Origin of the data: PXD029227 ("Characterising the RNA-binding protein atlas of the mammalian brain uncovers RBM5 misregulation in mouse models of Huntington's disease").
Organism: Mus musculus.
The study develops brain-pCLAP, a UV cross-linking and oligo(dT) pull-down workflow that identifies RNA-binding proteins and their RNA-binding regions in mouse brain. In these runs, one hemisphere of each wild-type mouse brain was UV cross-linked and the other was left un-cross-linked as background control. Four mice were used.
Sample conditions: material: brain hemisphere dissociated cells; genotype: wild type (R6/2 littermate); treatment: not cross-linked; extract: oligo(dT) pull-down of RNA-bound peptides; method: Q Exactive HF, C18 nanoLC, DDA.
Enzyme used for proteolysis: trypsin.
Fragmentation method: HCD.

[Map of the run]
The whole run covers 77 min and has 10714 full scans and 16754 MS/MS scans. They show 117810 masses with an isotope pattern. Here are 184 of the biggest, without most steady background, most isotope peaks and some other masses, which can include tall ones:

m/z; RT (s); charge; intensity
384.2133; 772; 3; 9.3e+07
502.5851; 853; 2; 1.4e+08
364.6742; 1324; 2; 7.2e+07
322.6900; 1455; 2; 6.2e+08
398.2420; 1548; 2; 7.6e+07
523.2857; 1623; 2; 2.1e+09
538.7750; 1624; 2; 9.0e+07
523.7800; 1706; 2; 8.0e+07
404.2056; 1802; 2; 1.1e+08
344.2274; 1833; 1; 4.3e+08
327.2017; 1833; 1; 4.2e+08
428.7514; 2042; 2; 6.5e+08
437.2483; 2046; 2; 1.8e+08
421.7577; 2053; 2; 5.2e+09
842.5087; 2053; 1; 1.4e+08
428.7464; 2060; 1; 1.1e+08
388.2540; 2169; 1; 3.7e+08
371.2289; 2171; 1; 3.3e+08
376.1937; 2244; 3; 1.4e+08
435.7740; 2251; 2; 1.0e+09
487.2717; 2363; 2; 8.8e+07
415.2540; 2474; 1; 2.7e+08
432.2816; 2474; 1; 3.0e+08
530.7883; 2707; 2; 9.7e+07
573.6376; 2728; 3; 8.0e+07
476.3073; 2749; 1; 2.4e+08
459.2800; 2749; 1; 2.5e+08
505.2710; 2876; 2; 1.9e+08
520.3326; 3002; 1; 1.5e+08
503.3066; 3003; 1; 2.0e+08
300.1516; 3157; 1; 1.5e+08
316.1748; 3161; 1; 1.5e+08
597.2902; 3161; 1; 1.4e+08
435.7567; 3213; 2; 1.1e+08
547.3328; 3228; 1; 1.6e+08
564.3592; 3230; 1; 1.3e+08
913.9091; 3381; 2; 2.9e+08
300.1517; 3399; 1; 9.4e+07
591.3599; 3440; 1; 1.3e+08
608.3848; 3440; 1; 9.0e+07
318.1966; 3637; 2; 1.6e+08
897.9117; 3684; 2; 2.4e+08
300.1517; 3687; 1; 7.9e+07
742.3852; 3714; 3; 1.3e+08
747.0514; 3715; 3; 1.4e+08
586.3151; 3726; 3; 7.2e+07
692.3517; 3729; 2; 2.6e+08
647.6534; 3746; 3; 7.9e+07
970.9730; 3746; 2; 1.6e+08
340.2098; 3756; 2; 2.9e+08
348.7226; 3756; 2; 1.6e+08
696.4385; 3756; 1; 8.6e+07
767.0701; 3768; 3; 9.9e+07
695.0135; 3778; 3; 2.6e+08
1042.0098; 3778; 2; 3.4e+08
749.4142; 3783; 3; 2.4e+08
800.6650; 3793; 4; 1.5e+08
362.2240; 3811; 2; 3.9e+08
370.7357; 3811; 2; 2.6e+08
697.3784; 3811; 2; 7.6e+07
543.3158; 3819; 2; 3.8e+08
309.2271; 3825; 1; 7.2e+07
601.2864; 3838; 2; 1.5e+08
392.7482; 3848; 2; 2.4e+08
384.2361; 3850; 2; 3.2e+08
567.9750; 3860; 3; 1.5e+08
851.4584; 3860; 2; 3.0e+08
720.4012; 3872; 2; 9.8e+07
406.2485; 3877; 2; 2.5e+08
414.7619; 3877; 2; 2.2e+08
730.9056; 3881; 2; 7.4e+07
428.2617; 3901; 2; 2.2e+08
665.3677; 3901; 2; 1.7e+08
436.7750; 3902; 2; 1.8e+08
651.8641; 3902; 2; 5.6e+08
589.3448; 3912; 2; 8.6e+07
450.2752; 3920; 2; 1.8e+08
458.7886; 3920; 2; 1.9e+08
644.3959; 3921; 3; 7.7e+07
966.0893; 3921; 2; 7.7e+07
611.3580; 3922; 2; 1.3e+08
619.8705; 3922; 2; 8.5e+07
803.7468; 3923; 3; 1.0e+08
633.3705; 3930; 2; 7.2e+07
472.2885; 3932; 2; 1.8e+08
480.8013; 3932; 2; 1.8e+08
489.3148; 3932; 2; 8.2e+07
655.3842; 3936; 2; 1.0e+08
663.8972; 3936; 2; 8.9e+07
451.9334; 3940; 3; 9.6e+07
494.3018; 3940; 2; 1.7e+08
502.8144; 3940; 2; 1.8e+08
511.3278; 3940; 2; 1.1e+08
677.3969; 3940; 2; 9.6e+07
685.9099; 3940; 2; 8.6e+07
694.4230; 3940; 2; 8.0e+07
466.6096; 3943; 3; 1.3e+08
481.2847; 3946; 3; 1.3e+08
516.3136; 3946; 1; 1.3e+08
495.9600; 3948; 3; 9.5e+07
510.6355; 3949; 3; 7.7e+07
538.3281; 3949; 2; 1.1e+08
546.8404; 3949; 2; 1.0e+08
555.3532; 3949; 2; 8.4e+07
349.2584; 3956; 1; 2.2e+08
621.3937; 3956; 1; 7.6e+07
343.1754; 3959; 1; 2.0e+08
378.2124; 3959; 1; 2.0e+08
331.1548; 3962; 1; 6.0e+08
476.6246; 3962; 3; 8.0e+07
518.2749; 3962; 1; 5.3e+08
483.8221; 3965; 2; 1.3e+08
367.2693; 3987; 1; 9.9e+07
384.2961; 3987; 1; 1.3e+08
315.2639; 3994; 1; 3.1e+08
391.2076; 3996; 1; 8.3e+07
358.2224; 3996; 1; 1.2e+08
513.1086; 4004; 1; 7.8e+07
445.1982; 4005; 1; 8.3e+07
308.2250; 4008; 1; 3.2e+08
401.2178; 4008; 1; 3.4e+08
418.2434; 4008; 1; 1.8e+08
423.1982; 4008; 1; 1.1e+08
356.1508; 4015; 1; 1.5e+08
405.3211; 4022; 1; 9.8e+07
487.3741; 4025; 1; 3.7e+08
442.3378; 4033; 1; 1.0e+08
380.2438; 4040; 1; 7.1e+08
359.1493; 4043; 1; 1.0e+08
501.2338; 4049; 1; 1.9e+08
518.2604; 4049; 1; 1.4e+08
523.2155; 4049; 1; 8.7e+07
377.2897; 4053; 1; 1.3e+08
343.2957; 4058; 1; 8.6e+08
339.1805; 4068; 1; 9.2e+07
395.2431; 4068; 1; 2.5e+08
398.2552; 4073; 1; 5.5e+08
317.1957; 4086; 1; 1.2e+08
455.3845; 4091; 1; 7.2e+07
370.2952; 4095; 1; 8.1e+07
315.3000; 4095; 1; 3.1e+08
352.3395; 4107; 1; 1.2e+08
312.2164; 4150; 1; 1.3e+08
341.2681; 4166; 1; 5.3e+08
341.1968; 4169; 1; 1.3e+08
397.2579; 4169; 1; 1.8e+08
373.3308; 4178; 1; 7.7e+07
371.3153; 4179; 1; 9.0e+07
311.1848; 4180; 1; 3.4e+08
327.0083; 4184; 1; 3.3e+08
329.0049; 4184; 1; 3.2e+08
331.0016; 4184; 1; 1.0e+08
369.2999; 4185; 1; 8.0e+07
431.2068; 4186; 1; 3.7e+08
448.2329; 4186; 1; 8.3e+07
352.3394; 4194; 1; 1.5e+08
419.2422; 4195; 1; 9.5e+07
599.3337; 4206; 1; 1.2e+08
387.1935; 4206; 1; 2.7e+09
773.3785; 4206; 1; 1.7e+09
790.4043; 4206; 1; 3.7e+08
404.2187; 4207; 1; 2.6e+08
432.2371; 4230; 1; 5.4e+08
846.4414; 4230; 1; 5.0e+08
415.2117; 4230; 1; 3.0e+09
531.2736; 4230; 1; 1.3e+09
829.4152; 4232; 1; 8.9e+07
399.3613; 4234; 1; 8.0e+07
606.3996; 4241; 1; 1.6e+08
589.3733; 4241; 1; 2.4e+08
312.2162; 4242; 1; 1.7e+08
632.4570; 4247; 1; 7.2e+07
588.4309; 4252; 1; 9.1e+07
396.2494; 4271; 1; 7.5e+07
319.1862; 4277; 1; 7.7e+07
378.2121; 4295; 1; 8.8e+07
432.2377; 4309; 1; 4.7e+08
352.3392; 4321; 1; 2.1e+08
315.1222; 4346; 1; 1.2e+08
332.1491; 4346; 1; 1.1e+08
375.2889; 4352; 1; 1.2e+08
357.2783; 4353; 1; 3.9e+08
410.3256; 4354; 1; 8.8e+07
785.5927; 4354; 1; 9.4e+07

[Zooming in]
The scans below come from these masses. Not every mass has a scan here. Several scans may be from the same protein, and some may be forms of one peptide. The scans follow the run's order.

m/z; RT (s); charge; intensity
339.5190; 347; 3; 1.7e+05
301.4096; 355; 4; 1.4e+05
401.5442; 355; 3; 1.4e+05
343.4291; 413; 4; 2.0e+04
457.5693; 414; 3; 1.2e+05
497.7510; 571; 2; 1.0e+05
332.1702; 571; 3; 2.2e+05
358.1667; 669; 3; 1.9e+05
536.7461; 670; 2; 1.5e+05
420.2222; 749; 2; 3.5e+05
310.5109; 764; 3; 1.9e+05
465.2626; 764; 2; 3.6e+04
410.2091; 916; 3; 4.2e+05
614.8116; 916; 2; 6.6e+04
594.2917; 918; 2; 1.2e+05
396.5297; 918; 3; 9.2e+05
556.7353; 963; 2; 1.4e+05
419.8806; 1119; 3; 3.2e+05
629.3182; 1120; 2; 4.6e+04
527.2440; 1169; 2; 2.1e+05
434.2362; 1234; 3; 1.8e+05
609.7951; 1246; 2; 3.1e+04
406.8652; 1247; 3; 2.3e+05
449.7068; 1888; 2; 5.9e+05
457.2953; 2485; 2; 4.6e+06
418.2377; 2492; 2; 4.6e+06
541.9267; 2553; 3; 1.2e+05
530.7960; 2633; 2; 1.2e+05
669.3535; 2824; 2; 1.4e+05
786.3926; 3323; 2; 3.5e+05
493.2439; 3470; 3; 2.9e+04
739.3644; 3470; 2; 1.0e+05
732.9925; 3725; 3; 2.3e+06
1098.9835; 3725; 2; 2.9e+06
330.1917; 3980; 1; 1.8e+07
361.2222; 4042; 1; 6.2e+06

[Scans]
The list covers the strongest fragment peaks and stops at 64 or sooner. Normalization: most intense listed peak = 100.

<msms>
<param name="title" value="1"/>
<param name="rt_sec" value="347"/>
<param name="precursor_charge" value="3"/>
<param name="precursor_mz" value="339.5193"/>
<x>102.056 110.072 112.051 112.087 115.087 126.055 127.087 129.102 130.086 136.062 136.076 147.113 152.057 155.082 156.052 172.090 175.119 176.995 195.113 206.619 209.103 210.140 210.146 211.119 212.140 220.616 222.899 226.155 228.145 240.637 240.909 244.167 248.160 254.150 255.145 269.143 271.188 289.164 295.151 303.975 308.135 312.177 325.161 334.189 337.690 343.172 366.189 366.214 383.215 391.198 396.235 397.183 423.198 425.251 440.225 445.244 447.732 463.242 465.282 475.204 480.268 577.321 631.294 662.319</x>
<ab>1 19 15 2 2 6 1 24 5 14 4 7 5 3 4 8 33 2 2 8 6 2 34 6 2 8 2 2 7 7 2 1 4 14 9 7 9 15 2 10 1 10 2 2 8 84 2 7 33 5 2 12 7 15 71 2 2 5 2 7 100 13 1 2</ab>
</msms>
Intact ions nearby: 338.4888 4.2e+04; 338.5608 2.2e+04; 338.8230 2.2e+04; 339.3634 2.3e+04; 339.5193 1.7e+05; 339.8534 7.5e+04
Interpreted peaks:
| m/z | ion |
|---|---|
| 175.119 | y1 |
| 312.177 | y2 |
| 383.215 | y3 |
| 480.268 | y4 |
| 240.637 | y4++ |
| 577.321 | y5 |
| 289.164 | y5++ |
| 337.690 | y6++ |
| 228.145 | b2 |
| 343.172 | b3 |
| 172.090 | b3++ |
| 440.225 | b4 |
| 220.616 | b4++ |
| 269.143 | b5++ |
| 295.151 | y2-NH3 |
| 366.189 | y3-NH3 |
| 463.242 | y4-NH3 |
| 211.119 | b2-NH3 |
| 325.161 | b3-H2O |
| 423.198 | b4-NH3 |
| 195.113 | internal PP |
| 209.103 | internal AH |
| 110.072 | imm H |
| 112.087 | imm R-NH3 |
Ranking:
  ARDPPPAHR	99%

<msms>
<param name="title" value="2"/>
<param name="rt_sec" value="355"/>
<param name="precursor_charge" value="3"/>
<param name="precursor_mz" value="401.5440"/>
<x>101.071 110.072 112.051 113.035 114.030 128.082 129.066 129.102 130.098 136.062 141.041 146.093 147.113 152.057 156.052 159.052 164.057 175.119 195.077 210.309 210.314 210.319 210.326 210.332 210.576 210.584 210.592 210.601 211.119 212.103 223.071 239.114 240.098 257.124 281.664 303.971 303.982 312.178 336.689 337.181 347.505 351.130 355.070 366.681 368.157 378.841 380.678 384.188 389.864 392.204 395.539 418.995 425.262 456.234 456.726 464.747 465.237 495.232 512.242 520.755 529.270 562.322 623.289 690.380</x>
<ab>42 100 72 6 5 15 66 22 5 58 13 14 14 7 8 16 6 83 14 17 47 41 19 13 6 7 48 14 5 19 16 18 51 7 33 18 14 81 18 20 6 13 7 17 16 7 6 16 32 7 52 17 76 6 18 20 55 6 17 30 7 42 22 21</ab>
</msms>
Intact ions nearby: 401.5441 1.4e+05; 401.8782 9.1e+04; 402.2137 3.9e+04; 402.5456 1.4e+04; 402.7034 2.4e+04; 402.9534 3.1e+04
Interpreted peaks:
| m/z | ion |
|---|---|
| 175.119 | y1 |
| 312.178 | y2 |
| 425.262 | y3 |
| 562.322 | y4 |
| 281.664 | y4++ |
| 690.380 | y5 |
| 257.124 | b2 |
| 337.181 | y5-NH3++ |
| 465.237 | y7-NH3++ |
| 529.270 | y8-NH3++ |
| 239.114 | b2-H2O |
| 240.098 | b2-NH3 |
| 368.157 | b3-NH3 |
| 495.232 | b4-H2O |
| 623.289 | b5-H2O |
| 380.678 | b6-H2O++ |
| 101.071 | a1 |
| 395.539 | parent-H2O+++ |
| 110.072 | imm H |
Ranking:
  QQQQQHLHR	99%

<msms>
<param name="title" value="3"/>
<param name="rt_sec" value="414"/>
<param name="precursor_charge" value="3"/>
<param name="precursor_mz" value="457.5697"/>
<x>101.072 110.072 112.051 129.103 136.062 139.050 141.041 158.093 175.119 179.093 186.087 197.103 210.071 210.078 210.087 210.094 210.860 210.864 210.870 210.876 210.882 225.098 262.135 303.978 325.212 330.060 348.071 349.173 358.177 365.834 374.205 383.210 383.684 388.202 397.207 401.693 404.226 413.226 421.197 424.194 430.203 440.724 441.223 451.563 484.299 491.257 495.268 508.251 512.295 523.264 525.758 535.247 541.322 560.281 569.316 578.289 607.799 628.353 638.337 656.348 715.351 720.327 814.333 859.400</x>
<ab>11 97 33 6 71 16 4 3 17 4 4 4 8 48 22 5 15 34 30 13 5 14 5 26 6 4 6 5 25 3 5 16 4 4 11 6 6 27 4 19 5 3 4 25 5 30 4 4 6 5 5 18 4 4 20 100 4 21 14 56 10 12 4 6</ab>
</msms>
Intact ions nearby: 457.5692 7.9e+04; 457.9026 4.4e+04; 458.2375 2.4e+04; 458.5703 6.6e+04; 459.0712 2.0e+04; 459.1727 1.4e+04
Interpreted peaks:
| m/z | ion |
|---|---|
| 175.119 | y1 |
| 404.226 | y3 |
| 491.257 | y4 |
| 578.289 | y5 |
| 715.351 | y6 |
| 358.177 | y6++ |
| 401.693 | y7++ |
| 859.400 | y8 |
| 430.203 | y8++ |
| 508.251 | y10++ |
| 607.799 | y13++ |
| 413.226 | b5 |
| 512.295 | b6 |
| 569.316 | b7 |
| 656.348 | b8 |
| 397.207 | b9++ |
| 440.724 | b10++ |
| 158.093 | y1-NH3 |
| 560.281 | y5-H2O |
| 349.173 | y6-H2O++ |
| 421.197 | y8-H2O++ |
| 495.268 | b6-NH3 |
| 638.337 | b8-H2O |
| 388.202 | b9-H2O++ |
| 525.758 | b12-H2O++ |
| 484.299 | a6 |
| 541.322 | a7 |
| 628.353 | a8 |
| 451.563 | parent-H2O+++ |
| 186.087 | internal GAG |
| 197.103 | internal SH-CO |
| 225.098 | internal SH |
| 101.072 | imm Q |
| 110.072 | imm H |
Ranking:
  RAGAGVGSHSSTQR	99%

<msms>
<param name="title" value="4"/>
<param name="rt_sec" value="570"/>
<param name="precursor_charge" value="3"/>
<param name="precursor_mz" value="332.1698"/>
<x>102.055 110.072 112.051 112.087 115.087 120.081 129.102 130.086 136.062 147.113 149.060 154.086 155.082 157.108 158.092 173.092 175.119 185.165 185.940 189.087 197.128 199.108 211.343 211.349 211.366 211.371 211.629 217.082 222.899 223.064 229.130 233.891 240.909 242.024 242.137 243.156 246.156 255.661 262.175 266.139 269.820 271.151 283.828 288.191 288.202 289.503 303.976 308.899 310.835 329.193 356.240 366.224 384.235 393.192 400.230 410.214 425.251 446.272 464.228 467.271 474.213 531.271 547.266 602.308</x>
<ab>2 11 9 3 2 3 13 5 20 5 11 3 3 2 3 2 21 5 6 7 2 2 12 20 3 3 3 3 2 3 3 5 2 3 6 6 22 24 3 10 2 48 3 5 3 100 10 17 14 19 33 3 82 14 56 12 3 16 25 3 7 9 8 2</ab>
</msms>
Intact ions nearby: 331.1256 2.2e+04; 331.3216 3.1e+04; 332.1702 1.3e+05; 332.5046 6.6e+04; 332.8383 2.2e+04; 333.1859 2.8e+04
Interpreted peaks:
| m/z | ion |
|---|---|
| 175.119 | y1 |
| 246.156 | y2 |
| 393.192 | y3 |
| 464.228 | y4 |
| 271.151 | b2 |
| 384.235 | b3 |
| 531.271 | b4 |
| 266.139 | b4++ |
| 602.308 | b5 |
| 157.108 | y1-H2O |
| 158.092 | y1-NH3 |
| 229.130 | y2-NH3 |
| 329.193 | y3-CH4SO |
| 400.230 | y4-CH4SO |
| 547.266 | y5-CH4SO |
| 366.224 | b3-H2O |
| 467.271 | b4-CH4SO |
| 243.156 | a2 |
| 356.240 | a3 |
| 310.835 | parent-CH4SO+++ |
| 112.087 | imm R-NH3 |
Ranking:
  RNLM(+15.99)AM(+15.99)AR	99%

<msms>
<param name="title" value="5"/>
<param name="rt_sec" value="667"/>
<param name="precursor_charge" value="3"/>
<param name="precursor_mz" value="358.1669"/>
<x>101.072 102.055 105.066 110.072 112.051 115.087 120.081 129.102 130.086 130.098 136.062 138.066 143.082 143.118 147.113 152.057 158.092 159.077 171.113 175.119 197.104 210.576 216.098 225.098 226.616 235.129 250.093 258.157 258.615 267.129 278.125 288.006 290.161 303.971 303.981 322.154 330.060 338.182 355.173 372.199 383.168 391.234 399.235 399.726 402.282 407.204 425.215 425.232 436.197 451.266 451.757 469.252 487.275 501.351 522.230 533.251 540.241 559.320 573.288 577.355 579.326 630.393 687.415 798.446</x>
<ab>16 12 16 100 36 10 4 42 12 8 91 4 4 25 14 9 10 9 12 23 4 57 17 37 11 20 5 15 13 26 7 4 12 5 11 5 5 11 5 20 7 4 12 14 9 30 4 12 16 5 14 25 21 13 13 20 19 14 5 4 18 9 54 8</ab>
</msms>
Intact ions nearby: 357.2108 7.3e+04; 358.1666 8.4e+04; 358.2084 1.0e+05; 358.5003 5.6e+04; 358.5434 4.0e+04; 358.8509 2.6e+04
Interpreted peaks:
| m/z | ion |
|---|---|
| 175.119 | y1 |
| 322.154 | y2 |
| 436.197 | y3 |
| 533.251 | y4 |
| 267.129 | y4++ |
| 225.098 | b2 |
| 338.182 | b3 |
| 425.215 | b4 |
| 540.241 | b5 |
| 158.092 | y1-NH3 |
| 258.157 | y2-CH4SO |
| 372.199 | y3-CH4SO |
| 469.252 | y4-CH4SO |
| 235.129 | y4-CH4SO++ |
| 258.615 | y4-NH3++ |
| 407.204 | b4-H2O |
| 522.230 | b5-H2O |
| 197.104 | a2 |
| 110.072 | imm H |
Ranking:
  HSLSDPNM(+15.99)R	99%

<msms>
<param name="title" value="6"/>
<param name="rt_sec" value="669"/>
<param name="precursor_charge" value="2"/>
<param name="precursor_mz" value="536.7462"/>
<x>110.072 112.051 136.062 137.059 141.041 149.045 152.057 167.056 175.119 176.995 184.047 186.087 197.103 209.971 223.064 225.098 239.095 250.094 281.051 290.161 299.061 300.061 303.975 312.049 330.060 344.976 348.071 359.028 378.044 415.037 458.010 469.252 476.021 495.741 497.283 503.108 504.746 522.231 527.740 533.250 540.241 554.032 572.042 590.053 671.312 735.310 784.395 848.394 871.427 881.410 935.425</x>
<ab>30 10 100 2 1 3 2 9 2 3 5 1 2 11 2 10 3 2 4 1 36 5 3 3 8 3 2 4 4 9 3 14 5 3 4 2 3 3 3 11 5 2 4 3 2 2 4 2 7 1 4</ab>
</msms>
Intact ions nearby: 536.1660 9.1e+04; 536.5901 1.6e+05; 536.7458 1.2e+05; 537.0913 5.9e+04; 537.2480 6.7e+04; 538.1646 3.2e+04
The same neutral mass as scan 5, at another charge and at about the same time. Recurring here: scan 5's b2, b5, y1 and y4.
Interpreted peaks:
| m/z | ion |
|---|---|
| 175.119 | y1 |
| 533.250 | y4 |
| 735.310 | y6 |
| 848.394 | y7 |
| 935.425 | y8 |
| 225.098 | b2 |
| 540.241 | b5 |
| 469.252 | y4-CH4SO |
| 671.312 | y6-CH4SO |
| 784.395 | y7-CH4SO |
| 871.427 | y8-CH4SO |
| 522.231 | b5-H2O |
| 197.103 | a2 |
| 504.746 | parent-CH4SO++ |
| 527.740 | parent-H2O++ |
| 110.072 | imm H |
Ranking:
  HSLSDPNM(+15.99)R	99%

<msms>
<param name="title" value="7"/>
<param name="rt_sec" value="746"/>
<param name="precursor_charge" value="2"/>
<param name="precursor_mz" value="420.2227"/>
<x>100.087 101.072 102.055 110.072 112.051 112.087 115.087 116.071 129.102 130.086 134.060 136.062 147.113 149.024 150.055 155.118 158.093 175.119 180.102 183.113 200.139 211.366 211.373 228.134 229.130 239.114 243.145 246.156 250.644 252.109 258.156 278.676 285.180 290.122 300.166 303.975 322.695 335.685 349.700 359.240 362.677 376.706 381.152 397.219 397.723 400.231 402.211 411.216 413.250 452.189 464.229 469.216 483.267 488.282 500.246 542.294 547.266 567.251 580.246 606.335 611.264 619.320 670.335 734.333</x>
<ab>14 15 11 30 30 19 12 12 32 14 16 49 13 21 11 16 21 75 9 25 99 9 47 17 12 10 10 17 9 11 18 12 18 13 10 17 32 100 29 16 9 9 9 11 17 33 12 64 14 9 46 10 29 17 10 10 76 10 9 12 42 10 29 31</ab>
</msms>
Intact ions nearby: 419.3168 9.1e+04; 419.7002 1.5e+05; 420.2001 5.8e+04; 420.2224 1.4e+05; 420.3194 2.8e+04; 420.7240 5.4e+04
Interpreted peaks: none made
Ranking: none found

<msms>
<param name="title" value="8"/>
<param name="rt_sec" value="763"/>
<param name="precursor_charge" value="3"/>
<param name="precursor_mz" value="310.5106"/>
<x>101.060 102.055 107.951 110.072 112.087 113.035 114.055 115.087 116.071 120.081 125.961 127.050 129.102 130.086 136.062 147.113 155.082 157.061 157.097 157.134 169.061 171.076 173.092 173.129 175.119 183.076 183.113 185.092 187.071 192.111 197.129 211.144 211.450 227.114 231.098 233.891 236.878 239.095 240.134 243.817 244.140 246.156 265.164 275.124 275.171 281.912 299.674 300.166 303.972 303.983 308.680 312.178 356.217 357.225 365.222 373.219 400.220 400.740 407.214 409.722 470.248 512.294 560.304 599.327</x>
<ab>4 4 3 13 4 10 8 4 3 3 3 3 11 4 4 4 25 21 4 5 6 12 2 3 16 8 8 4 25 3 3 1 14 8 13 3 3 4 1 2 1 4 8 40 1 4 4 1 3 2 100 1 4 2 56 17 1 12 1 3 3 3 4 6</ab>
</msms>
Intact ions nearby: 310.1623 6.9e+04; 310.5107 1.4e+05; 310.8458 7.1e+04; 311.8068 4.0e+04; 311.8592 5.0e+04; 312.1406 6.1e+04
Interpreted peaks:
| m/z | ion |
|---|---|
| 175.119 | y1 |
| 373.219 | y3 |
| 265.164 | y4++ |
| 308.680 | y5++ |
| 365.222 | y6++ |
| 243.817 | y6+++ |
| 400.740 | y7++ |
| 512.294 | y4-NH3 |
| 599.327 | y5-NH3 |
| 299.674 | y5-H2O++ |
| 300.166 | y5-NH3++ |
| 356.217 | y6-H2O++ |
| 183.076 | b2-H2O |
| 102.055 | a1 |
| 173.092 | a2 |
| 244.140 | internal SR |
| 357.225 | internal LSR |
| 112.087 | imm R-NH3 |
Ranking:
  EALSRPTR	99%

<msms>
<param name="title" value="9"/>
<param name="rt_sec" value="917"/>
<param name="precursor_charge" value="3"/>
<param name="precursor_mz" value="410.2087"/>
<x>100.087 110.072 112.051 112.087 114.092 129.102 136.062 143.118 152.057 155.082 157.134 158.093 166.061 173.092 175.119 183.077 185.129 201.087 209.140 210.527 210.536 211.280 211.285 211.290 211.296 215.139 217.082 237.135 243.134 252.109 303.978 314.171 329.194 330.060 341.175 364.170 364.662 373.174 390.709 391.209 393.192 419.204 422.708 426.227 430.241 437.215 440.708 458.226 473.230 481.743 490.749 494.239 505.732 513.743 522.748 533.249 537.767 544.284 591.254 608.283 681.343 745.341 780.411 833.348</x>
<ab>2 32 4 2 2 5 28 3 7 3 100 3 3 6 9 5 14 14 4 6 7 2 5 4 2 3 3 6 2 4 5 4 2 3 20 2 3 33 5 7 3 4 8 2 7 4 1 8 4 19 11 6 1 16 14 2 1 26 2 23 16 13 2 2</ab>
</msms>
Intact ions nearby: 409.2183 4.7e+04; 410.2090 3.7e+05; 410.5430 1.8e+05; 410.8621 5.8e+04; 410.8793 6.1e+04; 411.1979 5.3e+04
Interpreted peaks:
| m/z | ion |
|---|---|
| 175.119 | y1 |
| 393.192 | y3 |
| 494.239 | y4 |
| 608.283 | y5 |
| 745.341 | y6 |
| 373.174 | y6++ |
| 422.708 | y7++ |
| 458.226 | y8++ |
| 522.748 | y9++ |
| 185.129 | b2 |
| 314.171 | b3 |
| 158.093 | y1-NH3 |
| 329.194 | y3-CH4SO |
| 430.241 | y4-CH4SO |
| 544.284 | y5-CH4SO |
| 591.254 | y5-NH3 |
| 681.343 | y6-CH4SO |
| 341.175 | y6-CH4SO++ |
| 364.170 | y6-H2O++ |
| 364.662 | y6-NH3++ |
| 780.411 | y7-CH4SO |
| 390.709 | y7-CH4SO++ |
| 426.227 | y8-CH4SO++ |
| 490.749 | y9-CH4SO++ |
| 513.743 | y9-H2O++ |
| 157.134 | a2 |
| 155.082 | internal TA-H2O |
| 173.092 | internal TA |
| 183.077 | internal EA-H2O |
| 201.087 | internal EA |
| 209.140 | internal VH-CO |
| 215.139 | internal IE-CO |
| 237.135 | internal VH |
| 243.134 | internal IE |
| 252.109 | internal HN |
| 437.215 | internal EAVH |
| 110.072 | imm H |
| 112.087 | imm R-NH3 |
Ranking:
  AIEAVHNTAM(+15.99)R	99%

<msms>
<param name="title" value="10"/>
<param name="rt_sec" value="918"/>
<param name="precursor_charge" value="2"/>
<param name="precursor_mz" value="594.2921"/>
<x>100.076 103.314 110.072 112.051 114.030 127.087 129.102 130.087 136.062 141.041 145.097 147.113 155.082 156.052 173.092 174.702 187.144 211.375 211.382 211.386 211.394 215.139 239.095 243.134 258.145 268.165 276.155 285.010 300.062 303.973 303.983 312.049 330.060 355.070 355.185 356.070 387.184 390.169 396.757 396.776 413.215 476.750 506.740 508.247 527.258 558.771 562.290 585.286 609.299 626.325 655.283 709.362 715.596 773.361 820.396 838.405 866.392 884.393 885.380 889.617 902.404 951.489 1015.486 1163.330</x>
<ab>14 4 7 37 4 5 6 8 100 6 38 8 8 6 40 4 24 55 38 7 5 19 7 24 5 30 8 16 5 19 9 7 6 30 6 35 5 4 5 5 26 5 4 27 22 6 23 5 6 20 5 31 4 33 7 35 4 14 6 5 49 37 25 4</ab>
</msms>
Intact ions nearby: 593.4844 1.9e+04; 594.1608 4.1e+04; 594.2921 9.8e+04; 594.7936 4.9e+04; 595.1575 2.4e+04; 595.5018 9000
Interpreted peaks:
| m/z | ion |
|---|---|
| 147.113 | y1 |
| 276.155 | y2 |
| 413.215 | y3 |
| 527.258 | y4 |
| 626.325 | y5 |
| 773.361 | y6 |
| 387.184 | y6++ |
| 902.404 | y7 |
| 1015.486 | y8 |
| 508.247 | y8++ |
| 558.771 | y9++ |
| 173.092 | b2 |
| 129.102 | y1-H2O |
| 130.087 | y1-NH3 |
| 258.145 | y2-H2O |
| 609.299 | y5-NH3 |
| 709.362 | y6-CH4SO |
| 355.185 | y6-CH4SO++ |
| 838.405 | y7-CH4SO |
| 884.393 | y7-H2O |
| 885.380 | y7-NH3 |
| 951.489 | y8-CH4SO |
| 155.082 | b2-H2O |
| 268.165 | b3-H2O |
| 145.097 | a2 |
| 562.290 | parent-CH4SO++ |
| 585.286 | parent-H2O++ |
| 390.169 | internal LEM(+15.99) |
| 110.072 | imm H |
Ranking:
  ATLEM(+15.99)VNHEK	99%

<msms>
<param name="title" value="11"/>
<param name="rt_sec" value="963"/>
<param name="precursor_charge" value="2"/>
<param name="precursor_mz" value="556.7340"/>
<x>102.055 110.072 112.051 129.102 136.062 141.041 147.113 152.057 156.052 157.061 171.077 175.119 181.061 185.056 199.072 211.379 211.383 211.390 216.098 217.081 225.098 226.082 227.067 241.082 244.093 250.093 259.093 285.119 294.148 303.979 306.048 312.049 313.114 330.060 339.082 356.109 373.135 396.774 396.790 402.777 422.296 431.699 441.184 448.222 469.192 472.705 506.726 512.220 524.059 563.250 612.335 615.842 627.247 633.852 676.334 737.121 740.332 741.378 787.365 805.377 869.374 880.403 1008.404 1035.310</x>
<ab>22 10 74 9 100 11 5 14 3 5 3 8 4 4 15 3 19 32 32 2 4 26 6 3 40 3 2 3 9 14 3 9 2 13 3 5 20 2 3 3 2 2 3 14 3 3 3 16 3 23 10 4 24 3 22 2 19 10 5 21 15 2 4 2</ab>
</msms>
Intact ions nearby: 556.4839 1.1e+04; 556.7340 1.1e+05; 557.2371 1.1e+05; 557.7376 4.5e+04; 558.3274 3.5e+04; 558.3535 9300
Interpreted peaks:
| m/z | ion |
|---|---|
| 147.113 | y1 |
| 294.148 | y2 |
| 441.184 | y3 |
| 512.220 | y4 |
| 627.247 | y5 |
| 740.332 | y6 |
| 869.374 | y7 |
| 244.093 | b2 |
| 373.135 | b3 |
| 129.102 | y1-H2O |
| 448.222 | y4-CH4SO |
| 563.250 | y5-CH4SO |
| 676.334 | y6-CH4SO |
| 805.377 | y7-CH4SO |
| 226.082 | b2-H2O |
| 227.067 | b2-NH3 |
| 356.109 | b3-NH3 |
| 469.192 | b4-NH3 |
| 216.098 | a2 |
| 102.055 | imm E |
Ranking:
  NEELDAM(+15.99)M(+15.99)K	99%

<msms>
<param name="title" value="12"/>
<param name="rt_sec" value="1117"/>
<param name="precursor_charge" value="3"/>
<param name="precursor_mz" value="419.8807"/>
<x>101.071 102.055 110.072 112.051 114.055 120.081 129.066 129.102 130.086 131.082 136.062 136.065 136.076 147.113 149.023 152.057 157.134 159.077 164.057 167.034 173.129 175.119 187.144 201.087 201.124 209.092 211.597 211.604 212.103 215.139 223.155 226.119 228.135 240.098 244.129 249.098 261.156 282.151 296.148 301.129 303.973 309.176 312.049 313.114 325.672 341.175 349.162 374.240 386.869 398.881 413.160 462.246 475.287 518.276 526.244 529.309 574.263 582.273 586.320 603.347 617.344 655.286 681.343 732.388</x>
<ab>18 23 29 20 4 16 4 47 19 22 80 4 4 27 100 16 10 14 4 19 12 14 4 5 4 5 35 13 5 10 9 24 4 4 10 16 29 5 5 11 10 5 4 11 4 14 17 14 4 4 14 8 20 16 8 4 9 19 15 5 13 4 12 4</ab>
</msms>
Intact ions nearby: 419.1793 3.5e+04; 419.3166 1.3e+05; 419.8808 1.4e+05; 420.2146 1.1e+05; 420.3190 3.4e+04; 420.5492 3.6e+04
Interpreted peaks:
| m/z | ion |
|---|---|
| 147.113 | y1 |
| 261.156 | y2 |
| 131.082 | y2++ |
| 374.240 | y3 |
| 475.287 | y4 |
| 603.347 | y5 |
| 732.388 | y6 |
| 413.160 | b3 |
| 526.244 | b4 |
| 655.286 | b5 |
| 129.102 | y1-H2O |
| 130.086 | y1-NH3 |
| 244.129 | y2-NH3 |
| 586.320 | y5-NH3 |
| 212.103 | b2-CH4SO |
| 349.162 | b3-CH4SO |
| 462.246 | b4-CH4SO |
| 101.071 | imm Q |
| 102.055 | imm E |
| 110.072 | imm H |
Ranking:
  M(+15.99)QHLEQTLNK	99%

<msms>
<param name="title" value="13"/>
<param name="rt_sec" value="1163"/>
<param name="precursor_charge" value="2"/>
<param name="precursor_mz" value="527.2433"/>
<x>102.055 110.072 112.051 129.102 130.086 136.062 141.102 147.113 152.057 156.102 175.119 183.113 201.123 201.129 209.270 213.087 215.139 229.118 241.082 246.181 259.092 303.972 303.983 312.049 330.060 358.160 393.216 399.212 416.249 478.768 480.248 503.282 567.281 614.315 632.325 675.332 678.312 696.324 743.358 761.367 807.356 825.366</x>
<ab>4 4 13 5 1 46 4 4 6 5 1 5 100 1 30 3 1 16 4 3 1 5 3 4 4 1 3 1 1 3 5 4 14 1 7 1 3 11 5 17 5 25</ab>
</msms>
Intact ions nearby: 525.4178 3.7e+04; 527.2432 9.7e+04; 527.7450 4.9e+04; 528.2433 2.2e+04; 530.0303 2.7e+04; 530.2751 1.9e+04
Interpreted peaks:
| m/z | ion |
|---|---|
| 147.113 | y1 |
| 246.181 | y2 |
| 393.216 | y3 |
| 480.248 | y4 |
| 567.281 | y5 |
| 696.324 | y6 |
| 825.366 | y7 |
| 229.118 | b2 |
| 358.160 | b3 |
| 129.102 | y1-H2O |
| 130.086 | y1-NH3 |
| 416.249 | y4-CH4SO |
| 503.282 | y5-CH4SO |
| 632.325 | y6-CH4SO |
| 678.312 | y6-H2O |
| 761.367 | y7-CH4SO |
| 807.356 | y7-H2O |
| 201.123 | a2 |
| 241.082 | internal EE-H2O |
| 259.092 | internal EE |
| 102.055 | imm E |
Ranking:
  DIEESSM(+15.99)VK	99%

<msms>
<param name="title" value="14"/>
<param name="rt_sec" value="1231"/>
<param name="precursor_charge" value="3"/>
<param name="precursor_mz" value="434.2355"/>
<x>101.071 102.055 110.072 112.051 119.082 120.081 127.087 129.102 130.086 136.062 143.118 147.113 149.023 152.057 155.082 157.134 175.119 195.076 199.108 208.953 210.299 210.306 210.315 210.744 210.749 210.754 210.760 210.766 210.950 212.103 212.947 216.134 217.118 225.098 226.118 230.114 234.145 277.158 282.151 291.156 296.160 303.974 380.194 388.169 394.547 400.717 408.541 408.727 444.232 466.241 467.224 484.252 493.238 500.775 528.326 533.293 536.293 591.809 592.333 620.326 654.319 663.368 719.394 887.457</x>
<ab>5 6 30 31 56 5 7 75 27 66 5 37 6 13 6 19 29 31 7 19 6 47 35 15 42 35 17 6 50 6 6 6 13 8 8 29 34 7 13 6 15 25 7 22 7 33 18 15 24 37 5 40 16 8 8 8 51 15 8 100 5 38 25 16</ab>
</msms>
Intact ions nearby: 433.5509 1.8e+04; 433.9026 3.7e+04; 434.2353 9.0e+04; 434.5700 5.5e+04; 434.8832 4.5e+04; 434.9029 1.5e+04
Interpreted peaks:
| m/z | ion |
|---|---|
| 147.113 | y1 |
| 234.145 | y2 |
| 592.333 | y6 |
| 663.368 | y7 |
| 400.717 | y8++ |
| 887.457 | y9 |
| 444.232 | y9++ |
| 500.775 | y10++ |
| 536.293 | y11++ |
| 230.114 | b2 |
| 129.102 | y1-H2O |
| 130.086 | y1-NH3 |
| 216.134 | y2-H2O |
| 217.118 | y2-NH3 |
| 591.809 | y12-NH3++ |
| 212.103 | b2-H2O |
| 101.071 | imm Q |
| 110.072 | imm H |
Ranking:
  TQALSHASSAISK	99%

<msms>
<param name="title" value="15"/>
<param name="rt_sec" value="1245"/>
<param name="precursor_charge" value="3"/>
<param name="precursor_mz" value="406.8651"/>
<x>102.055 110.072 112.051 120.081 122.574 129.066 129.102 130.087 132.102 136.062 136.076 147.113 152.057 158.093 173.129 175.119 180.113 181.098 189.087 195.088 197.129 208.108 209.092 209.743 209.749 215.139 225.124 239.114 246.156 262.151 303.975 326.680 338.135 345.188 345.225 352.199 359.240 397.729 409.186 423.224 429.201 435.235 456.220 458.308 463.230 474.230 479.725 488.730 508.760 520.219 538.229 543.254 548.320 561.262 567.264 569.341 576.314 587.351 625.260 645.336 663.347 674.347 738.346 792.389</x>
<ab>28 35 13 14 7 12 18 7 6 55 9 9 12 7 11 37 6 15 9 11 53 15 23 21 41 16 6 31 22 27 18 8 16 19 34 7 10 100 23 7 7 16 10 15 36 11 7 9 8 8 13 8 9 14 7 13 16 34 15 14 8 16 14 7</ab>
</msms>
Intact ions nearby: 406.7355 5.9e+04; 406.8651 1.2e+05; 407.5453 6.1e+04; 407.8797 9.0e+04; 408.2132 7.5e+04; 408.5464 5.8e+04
Interpreted peaks:
| m/z | ion |
|---|---|
| 175.119 | y1 |
| 262.151 | y2 |
| 409.186 | y3 |
| 538.229 | y4 |
| 625.260 | y5 |
| 738.346 | y6 |
| 488.730 | y8++ |
| 158.093 | y1-NH3 |
| 122.574 | y2-H2O++ |
| 345.188 | y3-CH4SO |
| 474.230 | y4-CH4SO |
| 520.219 | y4-H2O |
| 561.262 | y5-CH4SO |
| 674.347 | y6-CH4SO |
| 429.201 | y7-H2O++ |
| 479.725 | y8-H2O++ |
| 225.124 | b2-H2O |
| 463.230 | b4-H2O |
| 576.314 | b5-H2O |
| 663.347 | b6-H2O |
| 792.389 | b7-H2O |
| 102.055 | a1 |
| 215.139 | a2 |
| 352.199 | internal LTH |
| 110.072 | imm H |
Ranking:
  ELTHLSEM(+15.99)SR	99%

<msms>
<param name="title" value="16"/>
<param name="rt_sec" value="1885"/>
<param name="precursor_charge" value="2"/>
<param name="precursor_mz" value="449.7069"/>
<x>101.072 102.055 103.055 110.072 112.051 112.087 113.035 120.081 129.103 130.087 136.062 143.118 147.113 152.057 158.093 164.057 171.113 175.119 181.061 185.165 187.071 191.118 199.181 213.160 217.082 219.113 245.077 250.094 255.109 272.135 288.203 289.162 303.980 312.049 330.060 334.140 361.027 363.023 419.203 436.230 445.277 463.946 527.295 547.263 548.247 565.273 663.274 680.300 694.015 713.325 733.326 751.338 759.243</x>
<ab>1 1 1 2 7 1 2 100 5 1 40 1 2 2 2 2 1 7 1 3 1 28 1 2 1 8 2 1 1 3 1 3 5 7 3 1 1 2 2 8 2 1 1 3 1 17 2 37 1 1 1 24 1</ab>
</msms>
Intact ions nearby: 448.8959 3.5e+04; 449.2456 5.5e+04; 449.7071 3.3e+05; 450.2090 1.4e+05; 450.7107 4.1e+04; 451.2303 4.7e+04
Interpreted peaks:
| m/z | ion |
|---|---|
| 175.119 | y1 |
| 289.162 | y2 |
| 436.230 | y3 |
| 565.273 | y4 |
| 680.300 | y5 |
| 751.338 | y6 |
| 219.113 | b2 |
| 334.140 | b3 |
| 158.093 | y1-NH3 |
| 272.135 | y2-NH3 |
| 419.203 | y3-NH3 |
| 547.263 | y4-H2O |
| 548.247 | y4-NH3 |
| 663.274 | y5-NH3 |
| 733.326 | y6-H2O |
| 191.118 | a2 |
| 187.071 | internal AD |
| 217.082 | internal DE-CO |
| 245.077 | internal DE |
| 102.055 | imm E |
| 112.087 | imm R-NH3 |
| 120.081 | imm F |
Ranking:
  FADEFNR	99%

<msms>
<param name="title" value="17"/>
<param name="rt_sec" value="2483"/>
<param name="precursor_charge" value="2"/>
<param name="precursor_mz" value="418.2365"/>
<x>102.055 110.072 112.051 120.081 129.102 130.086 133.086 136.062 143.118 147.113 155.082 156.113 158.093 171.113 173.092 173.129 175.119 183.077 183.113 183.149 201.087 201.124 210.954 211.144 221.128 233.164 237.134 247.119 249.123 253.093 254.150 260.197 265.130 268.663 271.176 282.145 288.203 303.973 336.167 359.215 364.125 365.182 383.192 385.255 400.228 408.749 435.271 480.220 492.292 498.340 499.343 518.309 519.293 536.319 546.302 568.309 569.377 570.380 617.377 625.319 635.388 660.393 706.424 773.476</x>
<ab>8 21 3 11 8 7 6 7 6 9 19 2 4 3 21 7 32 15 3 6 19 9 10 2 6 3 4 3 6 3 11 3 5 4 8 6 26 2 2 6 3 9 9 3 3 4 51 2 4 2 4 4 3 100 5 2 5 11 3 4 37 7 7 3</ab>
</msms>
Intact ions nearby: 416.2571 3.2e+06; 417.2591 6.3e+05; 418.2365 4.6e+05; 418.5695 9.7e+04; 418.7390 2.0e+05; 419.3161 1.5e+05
Interpreted peaks:
| m/z | ion |
|---|---|
| 175.119 | y1 |
| 288.203 | y2 |
| 435.271 | y3 |
| 536.319 | y4 |
| 268.663 | y4++ |
| 635.388 | y5 |
| 706.424 | y6 |
| 201.087 | b2 |
| 158.093 | y1-NH3 |
| 271.176 | y2-NH3 |
| 518.309 | y4-H2O |
| 519.293 | y4-NH3 |
| 617.377 | y5-H2O |
| 183.077 | b2-H2O |
| 282.145 | b3-H2O |
| 383.192 | b4-H2O |
| 102.055 | a1 |
| 173.092 | a2 |
| 143.118 | internal AV-CO |
| 171.113 | internal AV |
| 173.129 | internal VT-CO |
| 183.113 | internal VT-H2O |
| 201.124 | internal VT |
| 221.128 | internal TF-CO |
| 249.123 | internal TF |
| 120.081 | imm F |
Ranking:
  EAVTFLR	99%

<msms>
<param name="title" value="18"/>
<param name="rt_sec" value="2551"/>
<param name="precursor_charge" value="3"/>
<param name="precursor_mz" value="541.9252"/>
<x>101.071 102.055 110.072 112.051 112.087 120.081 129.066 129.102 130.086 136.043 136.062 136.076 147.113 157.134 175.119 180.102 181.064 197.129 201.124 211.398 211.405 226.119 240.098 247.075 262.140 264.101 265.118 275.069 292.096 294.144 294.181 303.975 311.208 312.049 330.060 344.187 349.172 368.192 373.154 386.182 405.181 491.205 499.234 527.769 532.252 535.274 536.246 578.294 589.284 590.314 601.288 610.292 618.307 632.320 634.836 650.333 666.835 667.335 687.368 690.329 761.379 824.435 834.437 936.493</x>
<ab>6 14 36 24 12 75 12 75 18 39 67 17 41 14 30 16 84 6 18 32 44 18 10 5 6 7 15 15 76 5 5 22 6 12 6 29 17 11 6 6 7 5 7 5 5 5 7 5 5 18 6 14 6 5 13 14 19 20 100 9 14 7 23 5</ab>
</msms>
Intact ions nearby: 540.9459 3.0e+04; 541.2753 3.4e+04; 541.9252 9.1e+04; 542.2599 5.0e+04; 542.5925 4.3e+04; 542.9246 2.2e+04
Interpreted peaks:
| m/z | ion |
|---|---|
| 147.113 | y1 |
| 262.140 | y2 |
| 349.172 | y3 |
| 590.314 | y6 |
| 687.368 | y7 |
| 344.187 | y7++ |
| 834.437 | y8 |
| 610.292 | y11++ |
| 666.835 | y12++ |
| 292.096 | b2 |
| 405.181 | b3 |
| 129.102 | y1-H2O |
| 130.086 | y1-NH3 |
| 527.769 | y10-H2O++ |
| 578.294 | y11-CH4SO++ |
| 601.288 | y11-H2O++ |
| 634.836 | y12-CH4SO++ |
| 275.069 | b2-NH3 |
| 136.043 | a1 |
| 264.101 | a2 |
| 536.246 | parent-NH3+++ |
| 129.066 | internal GA |
| 201.124 | internal IS |
| 226.119 | internal PGA |
| 386.182 | internal THF |
| 499.234 | internal IM(+15.99)TH |
| 101.071 | imm Q |
| 110.072 | imm H |
| 120.081 | imm F |
| 667.335 | y12++ isotope |
Ranking:
  M(+31.99)QIM(+15.99)THFPGAISDK	80%
  another sequence or form	20%

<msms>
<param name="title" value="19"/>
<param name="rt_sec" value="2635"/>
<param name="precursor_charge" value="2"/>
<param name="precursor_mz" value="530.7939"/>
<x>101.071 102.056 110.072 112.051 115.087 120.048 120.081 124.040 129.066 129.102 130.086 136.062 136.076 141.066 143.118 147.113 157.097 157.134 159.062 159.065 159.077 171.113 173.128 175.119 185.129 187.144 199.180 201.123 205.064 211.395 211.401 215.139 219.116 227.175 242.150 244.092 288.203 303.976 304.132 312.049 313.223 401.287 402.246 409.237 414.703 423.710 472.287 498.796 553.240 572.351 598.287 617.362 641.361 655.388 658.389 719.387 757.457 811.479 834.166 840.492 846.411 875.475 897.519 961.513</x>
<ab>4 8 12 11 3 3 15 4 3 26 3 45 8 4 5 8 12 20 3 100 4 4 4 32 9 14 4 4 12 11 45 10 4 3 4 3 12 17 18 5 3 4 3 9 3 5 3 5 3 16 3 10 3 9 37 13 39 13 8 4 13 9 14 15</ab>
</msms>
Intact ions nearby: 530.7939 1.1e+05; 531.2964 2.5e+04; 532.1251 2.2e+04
Interpreted peaks:
| m/z | ion |
|---|---|
| 175.119 | y1 |
| 288.203 | y2 |
| 401.287 | y3 |
| 658.389 | y5 |
| 757.457 | y6 |
| 961.513 | y8 |
| 157.097 | b2 |
| 304.132 | b3 |
| 641.361 | y5-NH3 |
| 840.492 | y7-CH4SO |
| 897.519 | y8-CH4SO |
| 129.102 | a2 |
| 498.796 | parent-CH4SO++ |
| 101.071 | imm Q |
| 102.056 | imm E |
Ranking:
  VGM(+15.99)VQELLR	99%

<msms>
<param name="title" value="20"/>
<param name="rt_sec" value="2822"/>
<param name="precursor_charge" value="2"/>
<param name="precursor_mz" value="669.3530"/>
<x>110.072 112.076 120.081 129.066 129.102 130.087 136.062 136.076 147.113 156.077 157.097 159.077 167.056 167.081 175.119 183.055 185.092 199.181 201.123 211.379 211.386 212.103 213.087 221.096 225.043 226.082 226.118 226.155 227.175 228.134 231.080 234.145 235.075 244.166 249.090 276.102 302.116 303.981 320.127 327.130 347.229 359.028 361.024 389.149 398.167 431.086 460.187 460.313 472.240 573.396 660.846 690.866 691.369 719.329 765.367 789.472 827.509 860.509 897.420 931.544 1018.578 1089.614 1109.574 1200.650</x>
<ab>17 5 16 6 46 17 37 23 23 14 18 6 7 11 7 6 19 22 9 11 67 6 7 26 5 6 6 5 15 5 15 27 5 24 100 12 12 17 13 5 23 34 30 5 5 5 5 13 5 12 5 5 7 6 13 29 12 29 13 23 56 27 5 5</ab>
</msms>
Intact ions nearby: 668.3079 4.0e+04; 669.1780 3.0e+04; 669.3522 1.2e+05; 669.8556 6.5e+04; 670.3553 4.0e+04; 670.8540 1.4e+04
Interpreted peaks:
| m/z | ion |
|---|---|
| 147.113 | y1 |
| 234.145 | y2 |
| 347.229 | y3 |
| 460.313 | y4 |
| 573.396 | y5 |
| 789.472 | y7 |
| 860.509 | y8 |
| 931.544 | y9 |
| 1018.578 | y10 |
| 1089.614 | y11 |
| 249.090 | b2 |
| 320.127 | b3 |
| 129.102 | y1-H2O |
| 130.087 | y1-NH3 |
| 185.092 | b2-CH4SO |
| 231.080 | b2-H2O |
| 302.116 | b3-H2O |
| 389.149 | b4-H2O |
| 460.187 | b5-H2O |
| 221.096 | a2 |
| 660.846 | parent-NH3++ |
| 159.077 | internal AS |
| 199.181 | internal LI-CO |
| 201.123 | internal LS |
| 227.175 | internal LI |
Ranking:
  M(+15.99)TASAASELILSK	99%

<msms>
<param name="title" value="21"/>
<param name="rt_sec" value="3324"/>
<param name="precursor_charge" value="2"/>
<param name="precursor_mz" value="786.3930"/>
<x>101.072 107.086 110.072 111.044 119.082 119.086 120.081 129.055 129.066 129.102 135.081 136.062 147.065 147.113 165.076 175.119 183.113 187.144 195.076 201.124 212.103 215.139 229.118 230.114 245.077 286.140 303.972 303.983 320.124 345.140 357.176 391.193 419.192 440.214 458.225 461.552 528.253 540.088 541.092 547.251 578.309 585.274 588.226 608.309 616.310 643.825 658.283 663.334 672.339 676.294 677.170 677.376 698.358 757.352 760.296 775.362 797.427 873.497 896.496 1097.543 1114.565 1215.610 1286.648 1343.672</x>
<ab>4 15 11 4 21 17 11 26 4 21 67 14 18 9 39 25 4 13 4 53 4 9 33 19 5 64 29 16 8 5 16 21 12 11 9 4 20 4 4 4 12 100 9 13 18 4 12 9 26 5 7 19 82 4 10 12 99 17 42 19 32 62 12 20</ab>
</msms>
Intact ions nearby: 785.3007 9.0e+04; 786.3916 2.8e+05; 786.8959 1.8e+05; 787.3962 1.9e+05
Interpreted peaks:
| m/z | ion |
|---|---|
| 175.119 | y1 |
| 391.193 | y3 |
| 528.253 | y4 |
| 585.274 | y5 |
| 698.358 | y6 |
| 797.427 | y7 |
| 896.496 | y8 |
| 1114.565 | y9 |
| 1215.610 | y10 |
| 608.309 | y10++ |
| 1286.648 | y11 |
| 643.825 | y11++ |
| 1343.672 | y12 |
| 672.339 | y12++ |
| 229.118 | b2 |
| 286.140 | b3 |
| 357.176 | b4 |
| 458.225 | b5 |
| 676.294 | b6 |
| 775.362 | b7 |
| 1097.543 | y9-NH3 |
| 663.334 | y12-H2O++ |
| 440.214 | b5-H2O |
| 658.283 | b6-H2O |
| 757.352 | b7-H2O |
| 201.124 | a2 |
| 101.072 | internal GA-CO |
| 129.066 | internal GA |
| 212.103 | internal GAT-H2O |
| 230.114 | internal GAT |
| 320.124 | internal TW(+31.99) |
| 419.192 | internal TW(+31.99)V |
| 110.072 | imm H |
Ranking:
  DLGATW(+31.99)VVLGHSER	90%

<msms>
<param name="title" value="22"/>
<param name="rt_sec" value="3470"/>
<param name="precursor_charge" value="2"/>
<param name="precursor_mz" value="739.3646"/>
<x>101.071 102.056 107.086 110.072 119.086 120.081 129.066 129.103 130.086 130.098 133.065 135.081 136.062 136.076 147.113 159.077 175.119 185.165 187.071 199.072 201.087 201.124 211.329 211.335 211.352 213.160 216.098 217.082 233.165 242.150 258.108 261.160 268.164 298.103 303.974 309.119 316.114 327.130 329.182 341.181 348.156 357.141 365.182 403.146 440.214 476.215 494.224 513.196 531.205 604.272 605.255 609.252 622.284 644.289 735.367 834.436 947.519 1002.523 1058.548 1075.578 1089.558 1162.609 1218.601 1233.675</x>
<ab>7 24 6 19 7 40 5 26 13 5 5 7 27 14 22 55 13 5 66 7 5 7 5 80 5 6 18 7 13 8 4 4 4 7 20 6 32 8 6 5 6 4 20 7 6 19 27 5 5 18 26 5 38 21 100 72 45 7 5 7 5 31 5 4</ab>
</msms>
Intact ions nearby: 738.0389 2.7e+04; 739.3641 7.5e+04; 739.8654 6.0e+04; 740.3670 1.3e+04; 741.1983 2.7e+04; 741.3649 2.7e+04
Interpreted peaks:
| m/z | ion |
|---|---|
| 147.113 | y1 |
| 365.182 | y2 |
| 494.224 | y3 |
| 622.284 | y4 |
| 735.367 | y5 |
| 834.436 | y6 |
| 947.519 | y7 |
| 1075.578 | y8 |
| 1162.609 | y9 |
| 187.071 | b2 |
| 316.114 | b3 |
| 403.146 | b4 |
| 531.205 | b5 |
| 644.289 | b6 |
| 129.103 | y1-H2O |
| 130.086 | y1-NH3 |
| 348.156 | y2-NH3 |
| 476.215 | y3-H2O |
| 604.272 | y4-H2O |
| 605.255 | y4-NH3 |
| 1058.548 | y8-NH3 |
| 298.103 | b3-H2O |
| 513.196 | b5-H2O |
| 159.077 | a2 |
| 185.165 | internal LV-CO |
| 199.072 | internal ES-H2O |
| 201.087 | internal AE |
| 213.160 | internal LV |
| 216.098 | internal SQ |
| 217.082 | internal ES |
| 242.150 | internal QL |
| 258.108 | internal QE |
| 329.182 | internal SQL |
| 101.071 | imm Q |
| 102.056 | imm E |
Ranking:
  DAESQLVLQEW(+31.99)K	90%

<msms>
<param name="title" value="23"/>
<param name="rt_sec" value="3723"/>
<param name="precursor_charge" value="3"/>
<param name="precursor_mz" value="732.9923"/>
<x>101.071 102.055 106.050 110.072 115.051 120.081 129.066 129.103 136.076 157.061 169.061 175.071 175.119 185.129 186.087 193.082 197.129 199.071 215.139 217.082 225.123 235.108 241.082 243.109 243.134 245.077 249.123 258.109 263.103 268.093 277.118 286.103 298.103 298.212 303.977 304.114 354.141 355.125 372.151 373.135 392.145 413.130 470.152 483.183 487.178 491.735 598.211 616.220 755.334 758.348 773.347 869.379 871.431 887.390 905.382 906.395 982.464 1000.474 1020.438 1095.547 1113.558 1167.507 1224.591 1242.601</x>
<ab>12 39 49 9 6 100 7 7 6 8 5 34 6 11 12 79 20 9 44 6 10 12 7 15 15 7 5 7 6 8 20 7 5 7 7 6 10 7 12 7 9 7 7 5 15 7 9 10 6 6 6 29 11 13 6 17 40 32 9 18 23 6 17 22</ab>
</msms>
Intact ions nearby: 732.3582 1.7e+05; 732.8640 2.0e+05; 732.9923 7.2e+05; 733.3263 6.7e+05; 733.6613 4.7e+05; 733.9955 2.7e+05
Interpreted peaks:
| m/z | ion |
|---|---|
| 106.050 | y1 |
| 193.082 | y2 |
| 243.134 | b2 |
| 773.347 | b6 |
| 887.390 | b7 |
| 1000.474 | b8 |
| 1113.558 | b9 |
| 1242.601 | b10 |
| 175.071 | y2-H2O |
| 304.114 | y3-H2O |
| 225.123 | b2-H2O |
| 755.334 | b6-H2O |
| 869.379 | b7-H2O |
| 982.464 | b8-H2O |
| 491.735 | b8-H2O++ |
| 1095.547 | b9-H2O |
| 1224.591 | b10-H2O |
| 102.055 | a1 |
| 215.139 | a2 |
| 115.051 | internal GG |
| 186.087 | internal GQ |
| 199.071 | internal ES-H2O |
| 217.082 | internal ES |
| 235.108 | internal DF-CO |
| 243.109 | internal GGQ |
| 245.077 | internal ED |
| 249.123 | internal FE-CO |
| 258.109 | internal QE |
| 263.103 | internal DF |
| 277.118 | internal FE |
| 355.125 | internal QED-H2O |
| 372.151 | internal EGGQ |
| 373.135 | internal QED |
| 392.145 | internal EDF |
| 101.071 | imm Q |
| 110.072 | imm H |
| 120.081 | imm F |
| 136.076 | imm Y |
Ranking:
  EIETYHNLLEGGQEDFESS	90%

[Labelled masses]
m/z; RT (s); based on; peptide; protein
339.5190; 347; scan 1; ARDPPPAHR; Mtch1
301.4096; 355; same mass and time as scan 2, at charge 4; QQQQQHLHR; Fam120c
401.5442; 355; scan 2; QQQQQHLHR; Fam120c
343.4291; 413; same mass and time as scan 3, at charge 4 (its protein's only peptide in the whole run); RAGAGVGSHSSTQR; Nrxn2 (rests on one peptide)
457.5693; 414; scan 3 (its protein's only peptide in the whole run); RAGAGVGSHSSTQR; Nrxn2 (rests on one peptide)
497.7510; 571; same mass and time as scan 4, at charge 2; RNLM(+15.99)AM(+15.99)AR; Vat1
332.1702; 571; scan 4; RNLM(+15.99)AM(+15.99)AR; Vat1
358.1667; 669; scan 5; HSLSDPNM(+15.99)R; Nrbp2
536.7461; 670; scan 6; HSLSDPNM(+15.99)R; Nrbp2
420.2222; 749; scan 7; unlabelled; -
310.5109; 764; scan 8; EALSRPTR; Snta1
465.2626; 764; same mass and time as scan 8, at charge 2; EALSRPTR; Snta1
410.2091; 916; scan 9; AIEAVHNTAM(+15.99)R; Nckipsd
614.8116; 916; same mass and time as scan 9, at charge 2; AIEAVHNTAM(+15.99)R; Nckipsd
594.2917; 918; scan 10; ATLEM(+15.99)VNHEK; Nefm
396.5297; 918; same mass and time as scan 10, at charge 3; ATLEM(+15.99)VNHEK; Nefm
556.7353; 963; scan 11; NEELDAM(+15.99)M(+15.99)K; Myl11
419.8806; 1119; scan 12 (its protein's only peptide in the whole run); M(+15.99)QHLEQTLNK; Serpina1b (or a close relative) (rests on one peptide)
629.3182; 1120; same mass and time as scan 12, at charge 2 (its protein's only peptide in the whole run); M(+15.99)QHLEQTLNK; Serpina1b (or a close relative) (rests on one peptide)
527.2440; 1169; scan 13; DIEESSM(+15.99)VK; Nefm
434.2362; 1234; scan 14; TQALSHASSAISK; Homer1
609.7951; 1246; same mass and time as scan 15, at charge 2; ELTHLSEM(+15.99)SR; Pde4d (or a close relative)
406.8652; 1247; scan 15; ELTHLSEM(+15.99)SR; Pde4d (or a close relative)
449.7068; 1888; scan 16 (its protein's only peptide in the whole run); FADEFNR; Bphl (rests on one peptide)
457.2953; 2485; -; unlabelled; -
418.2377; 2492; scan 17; EAVTFLR; Dlst
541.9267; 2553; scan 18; M(+31.99)QIM(+15.99)THFPGAISDK (uncertain); Bdh1, if the peptide is right
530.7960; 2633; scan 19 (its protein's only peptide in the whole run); VGM(+15.99)VQELLR; Lrrc75a (rests on one peptide)
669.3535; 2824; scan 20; M(+15.99)TASAASELILSK; Cadps
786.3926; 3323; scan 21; DLGATW(+31.99)VVLGHSER; Tpi1
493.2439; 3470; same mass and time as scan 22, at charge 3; DAESQLVLQEW(+31.99)K; Nt5dc3
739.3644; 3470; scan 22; DAESQLVLQEW(+31.99)K; Nt5dc3
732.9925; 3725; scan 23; EIETYHNLLEGGQEDFESS; KRT9 of Homo sapiens (or a close relative), a contaminant
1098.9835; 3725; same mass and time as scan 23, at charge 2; EIETYHNLLEGGQEDFESS; KRT9 of Homo sapiens (or a close relative), a contaminant
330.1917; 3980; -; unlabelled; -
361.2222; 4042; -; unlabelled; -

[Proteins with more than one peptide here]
- Scans 10 and 13: 2 peptides of Neurofilament medium polypeptide (Nefm, P08553). These scans cover residues 157-166 and 207-215 of its 848 residues.